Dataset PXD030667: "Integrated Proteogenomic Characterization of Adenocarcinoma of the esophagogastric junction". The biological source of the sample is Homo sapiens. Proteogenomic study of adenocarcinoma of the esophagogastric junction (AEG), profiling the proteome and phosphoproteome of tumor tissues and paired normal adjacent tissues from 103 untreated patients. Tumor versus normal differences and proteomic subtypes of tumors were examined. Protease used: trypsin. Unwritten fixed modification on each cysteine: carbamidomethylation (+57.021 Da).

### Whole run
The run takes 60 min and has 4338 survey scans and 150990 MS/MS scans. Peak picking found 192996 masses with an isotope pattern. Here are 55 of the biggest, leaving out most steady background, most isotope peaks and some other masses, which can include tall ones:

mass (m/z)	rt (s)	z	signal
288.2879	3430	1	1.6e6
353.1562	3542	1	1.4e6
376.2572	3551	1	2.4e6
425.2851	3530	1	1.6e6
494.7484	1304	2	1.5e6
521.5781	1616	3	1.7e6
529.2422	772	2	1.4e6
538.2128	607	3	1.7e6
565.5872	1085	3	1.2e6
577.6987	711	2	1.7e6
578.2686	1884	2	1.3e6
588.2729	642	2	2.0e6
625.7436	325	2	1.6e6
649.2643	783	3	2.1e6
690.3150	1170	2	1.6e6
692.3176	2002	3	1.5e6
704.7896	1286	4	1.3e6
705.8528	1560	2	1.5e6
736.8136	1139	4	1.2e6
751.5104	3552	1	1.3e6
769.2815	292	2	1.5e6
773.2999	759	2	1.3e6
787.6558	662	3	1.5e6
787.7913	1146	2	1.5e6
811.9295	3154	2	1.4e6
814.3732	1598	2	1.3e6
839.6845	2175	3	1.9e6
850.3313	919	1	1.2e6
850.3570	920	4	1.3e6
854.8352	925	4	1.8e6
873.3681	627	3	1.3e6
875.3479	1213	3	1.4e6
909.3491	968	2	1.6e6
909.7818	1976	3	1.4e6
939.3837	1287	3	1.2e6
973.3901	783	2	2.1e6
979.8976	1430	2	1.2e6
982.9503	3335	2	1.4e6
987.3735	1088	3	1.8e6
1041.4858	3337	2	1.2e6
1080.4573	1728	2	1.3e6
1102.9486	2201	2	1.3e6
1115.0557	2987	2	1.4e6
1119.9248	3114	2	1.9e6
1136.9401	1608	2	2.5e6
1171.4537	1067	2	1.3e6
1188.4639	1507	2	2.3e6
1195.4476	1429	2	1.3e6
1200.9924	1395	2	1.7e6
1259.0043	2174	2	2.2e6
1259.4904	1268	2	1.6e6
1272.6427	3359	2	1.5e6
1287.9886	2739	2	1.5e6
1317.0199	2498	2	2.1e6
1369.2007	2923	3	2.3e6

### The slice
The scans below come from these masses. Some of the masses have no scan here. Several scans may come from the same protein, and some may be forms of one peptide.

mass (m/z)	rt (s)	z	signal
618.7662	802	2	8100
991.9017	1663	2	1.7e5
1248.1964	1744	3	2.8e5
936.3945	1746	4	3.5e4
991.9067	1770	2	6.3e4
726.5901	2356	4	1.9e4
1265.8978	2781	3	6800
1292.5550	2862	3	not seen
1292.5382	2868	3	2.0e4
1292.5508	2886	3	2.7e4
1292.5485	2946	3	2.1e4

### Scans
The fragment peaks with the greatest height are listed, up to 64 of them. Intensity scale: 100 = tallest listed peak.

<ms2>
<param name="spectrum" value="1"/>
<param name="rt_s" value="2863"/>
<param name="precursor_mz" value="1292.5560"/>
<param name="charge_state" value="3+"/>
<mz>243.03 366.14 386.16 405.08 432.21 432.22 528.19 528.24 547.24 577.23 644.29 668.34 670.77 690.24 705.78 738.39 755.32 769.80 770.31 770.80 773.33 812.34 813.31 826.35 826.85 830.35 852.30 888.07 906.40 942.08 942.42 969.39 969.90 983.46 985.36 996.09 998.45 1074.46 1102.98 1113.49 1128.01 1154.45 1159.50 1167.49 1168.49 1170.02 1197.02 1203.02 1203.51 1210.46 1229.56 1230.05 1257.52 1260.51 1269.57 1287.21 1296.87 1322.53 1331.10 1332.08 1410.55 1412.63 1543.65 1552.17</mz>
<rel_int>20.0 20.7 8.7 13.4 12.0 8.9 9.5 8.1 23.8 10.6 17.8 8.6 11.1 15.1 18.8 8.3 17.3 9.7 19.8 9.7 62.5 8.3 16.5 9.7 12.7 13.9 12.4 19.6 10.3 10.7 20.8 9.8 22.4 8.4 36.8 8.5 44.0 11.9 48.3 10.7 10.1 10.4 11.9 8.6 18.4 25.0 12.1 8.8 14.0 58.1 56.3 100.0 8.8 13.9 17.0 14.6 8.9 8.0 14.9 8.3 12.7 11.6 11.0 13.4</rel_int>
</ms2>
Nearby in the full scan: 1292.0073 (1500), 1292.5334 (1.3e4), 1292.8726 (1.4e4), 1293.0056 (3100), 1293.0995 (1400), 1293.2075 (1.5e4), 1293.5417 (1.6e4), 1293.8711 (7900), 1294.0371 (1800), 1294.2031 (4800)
Top candidate: VGDSVDAEGPAGDSVDAEGPLGDNIQAEGPAGDS[Phospho]VDAEGR
Match confidence: 99%
Close rivals: n/a
Explained peaks: 432.22 is y4, 547.24 is y5, 813.31 is y7, 985.36 is y9, 577.23 is y11^2, 1210.46 is y12, 1410.55 is y14, 705.78 is y14^2, 769.80 is y15^2, 826.35 is y16^2, 969.39 is y19^2, 1074.46 is y21^2, 1102.98 is y22^2, 1167.49 is y23^2, 1203.02 is y24^2, 1260.51 is y25^2, 1552.17 is y32^2, 644.29 is b7, 773.33 is b8, 830.35 is b9, 998.45 is b11, 1257.52 is b14, 528.24 is y11-98^2, 1543.65 is y32-17^2, 755.32 is b8-18, 812.34 is b9-18, 386.16 is internal-QAEG, 826.85 is y16^2+i, 969.90 is y19^2+i

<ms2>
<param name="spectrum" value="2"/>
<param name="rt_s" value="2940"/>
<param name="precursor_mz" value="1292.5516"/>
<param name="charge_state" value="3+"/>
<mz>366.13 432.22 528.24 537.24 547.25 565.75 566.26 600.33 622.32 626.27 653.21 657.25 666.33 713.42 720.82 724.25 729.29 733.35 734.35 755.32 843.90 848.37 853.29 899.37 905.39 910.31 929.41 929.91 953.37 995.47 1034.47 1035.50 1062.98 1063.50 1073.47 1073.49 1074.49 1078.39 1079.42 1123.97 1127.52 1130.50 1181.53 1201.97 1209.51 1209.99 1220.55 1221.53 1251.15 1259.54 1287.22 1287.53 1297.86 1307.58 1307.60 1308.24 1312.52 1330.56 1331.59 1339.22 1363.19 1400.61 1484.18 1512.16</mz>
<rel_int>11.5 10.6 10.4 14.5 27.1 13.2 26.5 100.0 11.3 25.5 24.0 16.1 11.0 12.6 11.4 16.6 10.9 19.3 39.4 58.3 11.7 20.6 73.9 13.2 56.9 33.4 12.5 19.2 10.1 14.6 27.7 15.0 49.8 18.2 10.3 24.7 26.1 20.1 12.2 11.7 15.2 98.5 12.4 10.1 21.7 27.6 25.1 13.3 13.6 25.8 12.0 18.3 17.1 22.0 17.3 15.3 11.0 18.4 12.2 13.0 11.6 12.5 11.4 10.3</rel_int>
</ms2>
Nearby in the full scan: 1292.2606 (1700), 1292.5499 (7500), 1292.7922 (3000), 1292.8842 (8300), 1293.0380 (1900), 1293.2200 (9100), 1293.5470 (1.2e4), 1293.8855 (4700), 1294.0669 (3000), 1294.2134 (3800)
Top candidate: VGDS[Phospho]VDAEGPAGDSVDAEGPLGDNIQAEGPAGDSVDAEGR
Match confidence: 90%
Close rivals: n/a
Explained peaks: 432.22 is y4, 547.25 is y5, 733.35 is y7, 848.37 is y8, 905.39 is y9, 1073.49 is y11, 537.24 is y11^2, 1130.50 is y12, 565.75 is y12^2, 1259.54 is y13, 1330.56 is y14, 929.41 is y19^2, 1034.47 is y21^2, 1062.98 is y22^2, 1127.52 is y23^2, 1220.55 is y25^2, 1512.16 is y32^2, 653.21 is b6, 724.25 is b7, 853.29 is b8, 910.31 is b9, 1078.39 is b11, 528.24 is y11-18^2, 720.82 is y15-18^2, 626.27 is b7-98, 755.32 is b8-98, 929.91 is y19^2+i, 1074.49 is y11+i

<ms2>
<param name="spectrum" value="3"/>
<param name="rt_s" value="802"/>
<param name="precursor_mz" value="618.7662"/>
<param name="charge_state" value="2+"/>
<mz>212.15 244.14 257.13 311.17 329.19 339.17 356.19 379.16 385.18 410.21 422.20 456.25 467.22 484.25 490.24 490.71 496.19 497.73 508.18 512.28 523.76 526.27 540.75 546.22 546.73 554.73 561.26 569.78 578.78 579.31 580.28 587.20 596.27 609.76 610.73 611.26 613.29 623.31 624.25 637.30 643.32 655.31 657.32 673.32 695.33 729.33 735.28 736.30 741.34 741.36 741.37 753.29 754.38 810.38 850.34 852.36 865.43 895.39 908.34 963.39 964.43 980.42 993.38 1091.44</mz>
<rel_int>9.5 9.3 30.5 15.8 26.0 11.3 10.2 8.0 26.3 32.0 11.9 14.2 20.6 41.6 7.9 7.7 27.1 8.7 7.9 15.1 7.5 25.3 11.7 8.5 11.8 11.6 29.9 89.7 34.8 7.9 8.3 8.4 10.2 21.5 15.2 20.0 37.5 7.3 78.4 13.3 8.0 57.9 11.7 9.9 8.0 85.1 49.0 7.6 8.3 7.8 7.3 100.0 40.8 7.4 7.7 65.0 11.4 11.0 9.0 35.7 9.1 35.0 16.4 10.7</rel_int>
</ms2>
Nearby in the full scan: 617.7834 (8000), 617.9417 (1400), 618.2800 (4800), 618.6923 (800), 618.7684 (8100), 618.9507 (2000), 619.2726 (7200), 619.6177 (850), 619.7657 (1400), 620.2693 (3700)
Top candidate: GAQQVEGAS[Phospho]PGR
Match confidence: 99%
Close rivals: n/a
Explained peaks: 329.19 is y3, 496.19 is y4, 624.25 is y6, 753.29 is y7, 852.36 is y8, 980.42 is y9, 490.71 is y9^2, 554.73 is y10^2, 257.13 is b3, 385.18 is b4, 484.25 is b5, 613.29 is b6, 741.36 is b8, 908.34 is b9, 526.27 is y6-98, 655.31 is y7-98, 735.28 is y7-18, 754.38 is y8-98, 963.39 is y9-17, 1091.44 is y10-17, 546.22 is y10-17^2, 467.22 is b5-17, 596.27 is b6-17, 810.38 is b9-98, 964.43 is b11-98, 569.78 is parent-98^2, 609.76 is parent-18^2

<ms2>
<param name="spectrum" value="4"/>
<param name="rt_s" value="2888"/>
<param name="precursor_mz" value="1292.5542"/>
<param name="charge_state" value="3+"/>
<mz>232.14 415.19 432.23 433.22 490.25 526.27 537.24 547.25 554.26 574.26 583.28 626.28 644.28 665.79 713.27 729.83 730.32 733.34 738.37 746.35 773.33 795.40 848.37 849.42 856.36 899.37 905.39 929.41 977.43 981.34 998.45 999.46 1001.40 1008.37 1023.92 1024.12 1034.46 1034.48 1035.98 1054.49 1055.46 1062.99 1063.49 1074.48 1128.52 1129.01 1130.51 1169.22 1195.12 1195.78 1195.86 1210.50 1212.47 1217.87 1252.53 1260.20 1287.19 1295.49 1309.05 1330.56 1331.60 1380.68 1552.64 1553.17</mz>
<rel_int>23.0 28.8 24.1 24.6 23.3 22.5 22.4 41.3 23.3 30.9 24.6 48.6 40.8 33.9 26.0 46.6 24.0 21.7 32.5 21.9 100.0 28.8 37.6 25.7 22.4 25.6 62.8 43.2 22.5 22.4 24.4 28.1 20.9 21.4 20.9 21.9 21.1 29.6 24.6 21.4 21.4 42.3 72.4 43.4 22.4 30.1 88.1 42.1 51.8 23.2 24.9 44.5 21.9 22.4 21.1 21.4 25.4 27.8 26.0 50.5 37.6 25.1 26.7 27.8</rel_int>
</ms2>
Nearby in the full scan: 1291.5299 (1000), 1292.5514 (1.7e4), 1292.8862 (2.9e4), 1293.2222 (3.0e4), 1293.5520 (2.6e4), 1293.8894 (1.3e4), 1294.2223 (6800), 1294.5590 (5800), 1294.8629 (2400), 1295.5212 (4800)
The same precursor as scan 1 and at about the same time. A modification may sit on another residue here, which would move the fragments between the two sites. Shared peaks include that scan's b7, b8, b11 and y5.
Top candidate: VGDSVDAEGPAGDS[Phospho]VDAEGPLGDNIQAEGPAGDSVDAEGR
Match confidence: 90%
Close rivals: n/a
Explained peaks: 232.14 is y2, 547.25 is y5, 733.34 is y7, 848.37 is y8, 905.39 is y9, 537.24 is y11^2, 1130.51 is y12, 1330.56 is y14, 665.79 is y14^2, 729.83 is y15^2, 929.41 is y19^2, 1034.48 is y21^2, 1062.99 is y22^2, 644.28 is b7, 773.33 is b8, 998.45 is b11, 1055.46 is b12, 415.19 is y4-17, 977.43 is y20-17^2, 1054.49 is y22-17^2, 626.28 is b7-18, 999.46 is b11+i, 1063.49 is y22^2+i

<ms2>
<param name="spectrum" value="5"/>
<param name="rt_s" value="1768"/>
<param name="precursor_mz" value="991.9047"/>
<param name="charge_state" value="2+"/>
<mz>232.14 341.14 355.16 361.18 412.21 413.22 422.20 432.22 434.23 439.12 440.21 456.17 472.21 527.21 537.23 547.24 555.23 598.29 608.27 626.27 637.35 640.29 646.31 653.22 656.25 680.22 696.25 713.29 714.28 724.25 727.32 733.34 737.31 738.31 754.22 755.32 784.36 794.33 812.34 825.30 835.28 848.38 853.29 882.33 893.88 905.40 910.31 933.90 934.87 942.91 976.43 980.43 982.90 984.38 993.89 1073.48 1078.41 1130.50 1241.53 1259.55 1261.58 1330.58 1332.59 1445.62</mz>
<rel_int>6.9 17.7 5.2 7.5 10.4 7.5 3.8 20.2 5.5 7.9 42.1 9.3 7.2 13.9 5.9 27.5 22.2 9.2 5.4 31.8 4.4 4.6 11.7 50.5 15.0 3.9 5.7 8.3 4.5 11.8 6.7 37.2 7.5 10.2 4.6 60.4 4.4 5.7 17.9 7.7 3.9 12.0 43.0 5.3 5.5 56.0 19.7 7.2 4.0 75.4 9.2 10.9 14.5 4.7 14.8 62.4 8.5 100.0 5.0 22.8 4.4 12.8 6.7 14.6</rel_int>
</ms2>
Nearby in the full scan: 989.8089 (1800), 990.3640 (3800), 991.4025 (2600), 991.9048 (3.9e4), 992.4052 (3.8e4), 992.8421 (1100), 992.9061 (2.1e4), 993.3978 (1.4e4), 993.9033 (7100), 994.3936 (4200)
Top candidate: VGDS[Phospho]VDAEGPAGDSVDAEGR
Match confidence: 99%
Close rivals: n/a
Explained peaks: 232.14 is y2, 361.18 is y3, 432.22 is y4, 547.24 is y5, 646.31 is y6, 733.34 is y7, 848.38 is y8, 905.40 is y9, 976.43 is y10, 1073.48 is y11, 1130.50 is y12, 1259.55 is y13, 1330.58 is y14, 1445.62 is y15, 439.12 is b4, 653.22 is b6, 724.25 is b7, 853.29 is b8, 910.31 is b9, 1078.41 is b11, 1241.53 is y13-18, 341.14 is b4-98, 440.21 is b5-98, 555.23 is b6-98, 626.27 is b7-98, 755.32 is b8-98, 835.28 is b8-18, 812.34 is b9-98, 980.43 is b11-98, 696.25 is a7, 825.30 is a8, 942.91 is parent-98^2, 982.90 is parent-18^2, 355.16 is internal-AEGP

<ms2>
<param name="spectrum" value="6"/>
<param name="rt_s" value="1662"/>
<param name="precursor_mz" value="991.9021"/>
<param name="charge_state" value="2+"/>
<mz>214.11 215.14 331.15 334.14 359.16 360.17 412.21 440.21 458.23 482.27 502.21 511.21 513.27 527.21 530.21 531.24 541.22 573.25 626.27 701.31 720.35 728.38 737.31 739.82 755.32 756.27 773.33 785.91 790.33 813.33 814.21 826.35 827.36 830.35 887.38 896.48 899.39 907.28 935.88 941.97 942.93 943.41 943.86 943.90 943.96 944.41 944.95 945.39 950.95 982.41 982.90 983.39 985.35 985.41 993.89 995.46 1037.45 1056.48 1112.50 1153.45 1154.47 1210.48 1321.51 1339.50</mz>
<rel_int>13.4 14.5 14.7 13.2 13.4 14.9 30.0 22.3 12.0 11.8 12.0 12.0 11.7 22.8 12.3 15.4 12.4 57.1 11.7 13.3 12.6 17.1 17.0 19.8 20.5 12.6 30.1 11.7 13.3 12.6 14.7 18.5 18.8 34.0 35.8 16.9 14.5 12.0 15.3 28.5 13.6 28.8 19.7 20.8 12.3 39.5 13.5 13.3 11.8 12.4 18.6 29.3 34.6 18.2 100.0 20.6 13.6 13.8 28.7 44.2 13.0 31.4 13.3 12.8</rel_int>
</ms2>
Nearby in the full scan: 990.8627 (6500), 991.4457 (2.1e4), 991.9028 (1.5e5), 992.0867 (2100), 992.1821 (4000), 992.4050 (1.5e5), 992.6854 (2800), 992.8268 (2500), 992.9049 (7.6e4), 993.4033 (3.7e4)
Top candidate: VGDSVDAEGPAGDS[Phospho]VDAEGR
Match confidence: 90%
Close rivals: n/a
Explained peaks: 985.35 is y9, 1153.45 is y11, 1210.48 is y12, 1339.50 is y13, 359.16 is b4, 458.23 is b5, 573.25 is b6, 773.33 is b8, 830.35 is b9, 530.21 is y5-17, 887.38 is y9-98, 1112.50 is y12-98, 1321.51 is y13-18, 440.21 is b5-18, 626.27 is b7-18, 755.32 is b8-18, 1037.45 is b12-18, 942.93 is parent-98^2, 982.90 is parent-18^2, 983.39 is parent-17^2

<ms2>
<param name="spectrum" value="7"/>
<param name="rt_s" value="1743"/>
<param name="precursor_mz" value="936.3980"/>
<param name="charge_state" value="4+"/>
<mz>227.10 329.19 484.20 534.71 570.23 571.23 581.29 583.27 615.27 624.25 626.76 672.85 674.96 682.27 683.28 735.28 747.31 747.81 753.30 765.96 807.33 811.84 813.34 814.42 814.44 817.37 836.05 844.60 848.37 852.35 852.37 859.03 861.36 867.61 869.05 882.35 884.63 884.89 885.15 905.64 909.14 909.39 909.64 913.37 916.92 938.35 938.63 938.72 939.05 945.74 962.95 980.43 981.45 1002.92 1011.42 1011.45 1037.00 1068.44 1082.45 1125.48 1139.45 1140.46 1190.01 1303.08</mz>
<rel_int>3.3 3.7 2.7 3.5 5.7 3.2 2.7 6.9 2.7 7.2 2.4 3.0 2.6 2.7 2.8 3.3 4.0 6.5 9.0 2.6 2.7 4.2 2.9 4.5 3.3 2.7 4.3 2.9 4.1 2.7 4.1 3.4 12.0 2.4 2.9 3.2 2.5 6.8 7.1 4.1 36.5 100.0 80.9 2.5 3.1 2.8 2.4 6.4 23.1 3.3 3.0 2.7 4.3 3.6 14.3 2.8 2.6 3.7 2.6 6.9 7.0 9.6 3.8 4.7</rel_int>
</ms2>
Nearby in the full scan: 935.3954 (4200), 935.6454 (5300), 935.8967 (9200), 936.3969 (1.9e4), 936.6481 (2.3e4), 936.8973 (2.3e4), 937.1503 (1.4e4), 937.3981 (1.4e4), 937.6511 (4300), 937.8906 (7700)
Compared with scan 3, this peptide measures about 2506.05 Da heavier. Recurring here: that scan's y3, y6, y7, y8 and y9.
Top candidate: GAHGETEAEEGAPEGAEVPQGGEETSGAQQVEGAS[Phospho]PGR
Match confidence: 90%
Close rivals: n/a
Explained peaks: 329.19 is y3, 624.25 is y6, 753.30 is y7, 852.37 is y8, 980.43 is y9, 1011.42 is y20^2, 1125.48 is y22^2, 682.27 is b7, 882.35 is b9, 1068.44 is b11, 534.71 is b11^2, 1139.45 is b12, 570.23 is b12^2, 683.28 is b14^2, 747.31 is b16^2, 811.84 is b17^2, 861.36 is b18^2, 735.28 is y7-18, 1002.92 is y20-17^2, 484.20 is internal-PEGAE, 583.27 is internal-PEGAEV, 747.81 is b16^2+i, 1140.46 is b12+i

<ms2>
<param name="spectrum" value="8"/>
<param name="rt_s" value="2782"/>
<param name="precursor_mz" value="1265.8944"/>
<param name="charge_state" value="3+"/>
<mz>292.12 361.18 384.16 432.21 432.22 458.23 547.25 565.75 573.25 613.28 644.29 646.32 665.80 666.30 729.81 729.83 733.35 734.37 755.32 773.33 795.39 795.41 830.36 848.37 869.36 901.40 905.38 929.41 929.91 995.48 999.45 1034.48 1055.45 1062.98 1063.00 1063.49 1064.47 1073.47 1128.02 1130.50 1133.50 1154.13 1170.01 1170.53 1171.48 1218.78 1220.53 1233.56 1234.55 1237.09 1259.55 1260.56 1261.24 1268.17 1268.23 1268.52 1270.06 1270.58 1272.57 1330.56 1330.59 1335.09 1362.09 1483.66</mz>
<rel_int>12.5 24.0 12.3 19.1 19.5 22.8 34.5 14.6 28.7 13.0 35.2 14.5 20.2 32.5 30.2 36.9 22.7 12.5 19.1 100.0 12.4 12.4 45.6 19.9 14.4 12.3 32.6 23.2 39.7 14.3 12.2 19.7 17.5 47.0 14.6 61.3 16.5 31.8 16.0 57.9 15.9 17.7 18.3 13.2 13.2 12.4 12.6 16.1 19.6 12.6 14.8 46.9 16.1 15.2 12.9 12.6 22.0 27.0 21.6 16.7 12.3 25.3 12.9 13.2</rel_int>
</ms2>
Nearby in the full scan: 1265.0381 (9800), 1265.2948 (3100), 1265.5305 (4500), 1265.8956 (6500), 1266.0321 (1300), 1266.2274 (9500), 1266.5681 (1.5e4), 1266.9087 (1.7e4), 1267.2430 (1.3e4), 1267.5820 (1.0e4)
Relative to scan 2, this peptide measures about 79.97 Da lighter. Shared peaks include scan 2's y11, y12, y12^2, y13, y19^2, y21^2, y22^2 and y25^2. Moved by the same mass: scan 2's b6 to 573.25, b7 to 644.29, b8 to 773.33, b9 to 830.36.
Top candidate: VGDSVDAEGPAGDSVDAEGPLGDNIQAEGPAGDSVDAEGR
Match confidence: 99%
Close rivals: n/a
Explained peaks: 361.18 is y3, 432.22 is y4, 547.25 is y5, 646.32 is y6, 733.35 is y7, 848.37 is y8, 905.38 is y9, 1073.47 is y11, 1130.50 is y12, 565.75 is y12^2, 1259.55 is y13, 1330.59 is y14, 665.80 is y14^2, 729.83 is y15^2, 929.41 is y19^2, 1034.48 is y21^2, 1063.00 is y22^2, 1220.53 is y25^2, 1270.06 is y26^2, 1483.66 is y31^2, 458.23 is b5, 573.25 is b6, 644.29 is b7, 773.33 is b8, 830.36 is b9, 1055.45 is b12, 1362.09 is y28-18^2, 755.32 is b8-18, 666.30 is y14^2+i, 929.91 is y19^2+i

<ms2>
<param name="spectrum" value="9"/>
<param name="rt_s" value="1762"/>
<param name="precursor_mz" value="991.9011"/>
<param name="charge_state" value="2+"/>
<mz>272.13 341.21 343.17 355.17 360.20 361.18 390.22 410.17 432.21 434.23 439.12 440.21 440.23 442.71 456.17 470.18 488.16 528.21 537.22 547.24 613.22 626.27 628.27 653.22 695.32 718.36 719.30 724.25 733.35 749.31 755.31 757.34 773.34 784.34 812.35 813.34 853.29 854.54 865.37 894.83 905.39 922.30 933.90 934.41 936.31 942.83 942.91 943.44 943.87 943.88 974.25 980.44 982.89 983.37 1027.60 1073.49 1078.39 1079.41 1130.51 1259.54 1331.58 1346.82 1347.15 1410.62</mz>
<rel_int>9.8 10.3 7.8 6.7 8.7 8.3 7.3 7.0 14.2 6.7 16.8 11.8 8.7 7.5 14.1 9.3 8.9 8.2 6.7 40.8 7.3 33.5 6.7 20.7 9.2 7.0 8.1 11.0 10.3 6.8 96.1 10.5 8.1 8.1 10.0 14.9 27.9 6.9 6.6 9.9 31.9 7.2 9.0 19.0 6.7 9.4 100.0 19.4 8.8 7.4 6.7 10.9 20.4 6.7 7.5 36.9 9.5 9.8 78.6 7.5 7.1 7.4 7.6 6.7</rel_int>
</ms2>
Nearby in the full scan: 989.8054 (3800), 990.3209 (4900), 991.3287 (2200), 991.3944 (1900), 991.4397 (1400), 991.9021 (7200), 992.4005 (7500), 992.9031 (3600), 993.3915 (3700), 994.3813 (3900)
The same precursor as scan 5 and at about the same time. Shared peaks include that scan's y3, y4, y5, y7, y9, y11, y12 and y13.
Top candidate: VGDS[Phospho]VDAEGPAGDSVDAEGR
Match confidence: 99%
Close rivals: n/a
Explained peaks: 361.18 is y3, 432.21 is y4, 547.24 is y5, 733.35 is y7, 905.39 is y9, 1073.49 is y11, 1130.51 is y12, 1259.54 is y13, 439.12 is b4, 653.22 is b6, 724.25 is b7, 853.29 is b8, 1078.39 is b11, 343.17 is y3-18, 440.21 is b5-98, 626.27 is b7-98, 755.31 is b8-98, 812.35 is b9-98, 980.44 is b11-98, 942.91 is parent-98^2, 982.89 is parent-18^2

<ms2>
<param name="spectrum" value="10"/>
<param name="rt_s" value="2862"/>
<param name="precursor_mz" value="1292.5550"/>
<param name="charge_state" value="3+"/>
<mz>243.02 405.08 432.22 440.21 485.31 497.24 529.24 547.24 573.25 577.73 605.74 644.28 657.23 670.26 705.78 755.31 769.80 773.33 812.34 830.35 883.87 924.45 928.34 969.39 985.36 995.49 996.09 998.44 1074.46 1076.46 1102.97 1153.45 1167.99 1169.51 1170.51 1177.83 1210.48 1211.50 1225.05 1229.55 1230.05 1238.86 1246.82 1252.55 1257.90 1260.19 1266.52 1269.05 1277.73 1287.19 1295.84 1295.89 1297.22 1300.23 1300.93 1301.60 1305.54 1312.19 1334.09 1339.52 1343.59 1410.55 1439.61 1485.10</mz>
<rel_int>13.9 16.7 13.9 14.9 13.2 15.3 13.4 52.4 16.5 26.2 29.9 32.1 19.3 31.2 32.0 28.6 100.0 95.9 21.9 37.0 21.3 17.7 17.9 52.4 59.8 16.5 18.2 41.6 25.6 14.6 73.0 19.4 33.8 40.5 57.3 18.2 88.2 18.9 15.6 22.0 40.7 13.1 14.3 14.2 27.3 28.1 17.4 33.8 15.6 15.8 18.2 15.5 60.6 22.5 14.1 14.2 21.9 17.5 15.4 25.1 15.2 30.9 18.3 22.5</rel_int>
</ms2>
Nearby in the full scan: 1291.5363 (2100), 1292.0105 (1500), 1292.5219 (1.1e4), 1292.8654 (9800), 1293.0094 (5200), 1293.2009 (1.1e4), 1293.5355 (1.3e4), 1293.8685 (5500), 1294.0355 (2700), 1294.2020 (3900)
The same precursor as scan 4 and at about the same time. A modification may sit on another residue here, which would move the fragments between the two sites. Recurring here: scan 4's b7, b8, b11 and y5.
Top candidate: VGDSVDAEGPAGDSVDAEGPLGDNIQAEGPAGDS[Phospho]VDAEGR
Match confidence: 90%
Close rivals: n/a
Explained peaks: 432.22 is y4, 547.24 is y5, 928.34 is y8, 985.36 is y9, 1153.45 is y11, 1210.48 is y12, 605.74 is y12^2, 1339.52 is y13, 670.26 is y13^2, 1410.55 is y14, 705.78 is y14^2, 769.80 is y15^2, 969.39 is y19^2, 1074.46 is y21^2, 1102.97 is y22^2, 1439.61 is y29^2, 573.25 is b6, 644.28 is b7, 773.33 is b8, 830.35 is b9, 998.44 is b11, 1170.51 is b13, 529.24 is y5-18, 440.21 is b5-18, 755.31 is b8-18, 812.34 is b9-18, 497.24 is internal-PLGDN

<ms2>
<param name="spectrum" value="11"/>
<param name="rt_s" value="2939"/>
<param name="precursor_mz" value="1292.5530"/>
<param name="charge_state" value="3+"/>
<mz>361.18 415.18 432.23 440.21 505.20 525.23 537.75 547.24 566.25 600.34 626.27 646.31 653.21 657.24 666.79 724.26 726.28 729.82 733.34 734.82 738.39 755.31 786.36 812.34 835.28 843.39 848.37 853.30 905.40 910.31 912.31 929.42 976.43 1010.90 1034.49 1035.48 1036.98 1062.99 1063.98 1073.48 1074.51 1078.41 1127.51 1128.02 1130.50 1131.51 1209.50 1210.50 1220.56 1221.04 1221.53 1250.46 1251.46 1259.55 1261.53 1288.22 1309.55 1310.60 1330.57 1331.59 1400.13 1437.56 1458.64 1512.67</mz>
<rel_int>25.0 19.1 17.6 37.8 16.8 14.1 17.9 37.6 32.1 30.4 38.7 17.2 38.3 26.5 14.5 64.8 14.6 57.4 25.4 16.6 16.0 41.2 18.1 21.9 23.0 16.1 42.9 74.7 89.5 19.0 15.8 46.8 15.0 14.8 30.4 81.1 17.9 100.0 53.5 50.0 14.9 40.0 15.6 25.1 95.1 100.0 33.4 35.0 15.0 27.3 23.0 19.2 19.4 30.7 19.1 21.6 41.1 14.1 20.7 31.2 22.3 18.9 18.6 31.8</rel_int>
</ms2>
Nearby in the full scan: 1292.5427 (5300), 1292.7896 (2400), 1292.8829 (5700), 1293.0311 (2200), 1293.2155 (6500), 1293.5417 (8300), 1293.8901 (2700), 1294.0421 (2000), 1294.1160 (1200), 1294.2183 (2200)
Same precursor as scan 4. A modification may sit on another residue here, which would move the fragments between the two sites. Recurring here: scan 4's y8, y9, y12, y14, y15^2, y19^2, y21^2 and y22^2.
Top candidate: VGDS[Phospho]VDAEGPAGDSVDAEGPLGDNIQAEGPAGDSVDAEGR
Match confidence: 99%
Close rivals: n/a
Explained peaks: 361.18 is y3, 432.23 is y4, 547.24 is y5, 646.31 is y6, 733.34 is y7, 848.37 is y8, 905.40 is y9, 976.43 is y10, 1073.48 is y11, 1130.50 is y12, 1259.55 is y13, 1330.57 is y14, 1458.64 is y15, 729.82 is y15^2, 786.36 is y16^2, 843.39 is y17^2, 929.42 is y19^2, 1034.49 is y21^2, 1062.99 is y22^2, 1127.51 is y23^2, 1220.56 is y25^2, 653.21 is b6, 724.26 is b7, 853.30 is b8, 910.31 is b9, 1078.41 is b11, 1250.46 is b13, 440.21 is b5-98, 626.27 is b7-98, 755.31 is b8-98, 835.28 is b8-18, 812.34 is b9-98, 415.18 is internal-VDAE, 1128.02 is y23^2+i, 1131.51 is y12+i, 1251.46 is b13+i

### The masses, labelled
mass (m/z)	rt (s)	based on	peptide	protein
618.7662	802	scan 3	GAQQVEGAS[Phospho]PGR	CLIC6
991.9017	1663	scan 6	VGDSVDAEGPAGDS[Phospho]VDAEGR	CLIC6
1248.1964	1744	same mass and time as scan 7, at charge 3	GAHGETEAEEGAPEGAEVPQGGEETSGAQQVEGAS[Phospho]PGR	CLIC6
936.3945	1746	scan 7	GAHGETEAEEGAPEGAEVPQGGEETSGAQQVEGAS[Phospho]PGR	CLIC6
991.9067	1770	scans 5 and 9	VGDS[Phospho]VDAEGPAGDSVDAEGR	CLIC6
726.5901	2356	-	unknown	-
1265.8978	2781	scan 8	VGDSVDAEGPAGDSVDAEGPLGDNIQAEGPAGDSVDAEGR	CLIC6
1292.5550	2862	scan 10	VGDSVDAEGPAGDSVDAEGPLGDNIQAEGPAGDS[Phospho]VDAEGR	CLIC6
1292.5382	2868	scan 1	VGDSVDAEGPAGDSVDAEGPLGDNIQAEGPAGDS[Phospho]VDAEGR	CLIC6
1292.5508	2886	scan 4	VGDSVDAEGPAGDS[Phospho]VDAEGPLGDNIQAEGPAGDSVDAEGR	CLIC6
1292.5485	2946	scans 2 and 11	VGDS[Phospho]VDAEGPAGDSVDAEGPLGDNIQAEGPAGDSVDAEGR	CLIC6

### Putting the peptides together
- Scans 1, 2, 3, 4, 5, 6, 7, 8, 9, 10 and 11: 4 peptides of Chloride intracellular channel protein 6 (CLIC6, Q96NY7). These scans cover residues 78-115 and 186-245 of its 704 residues.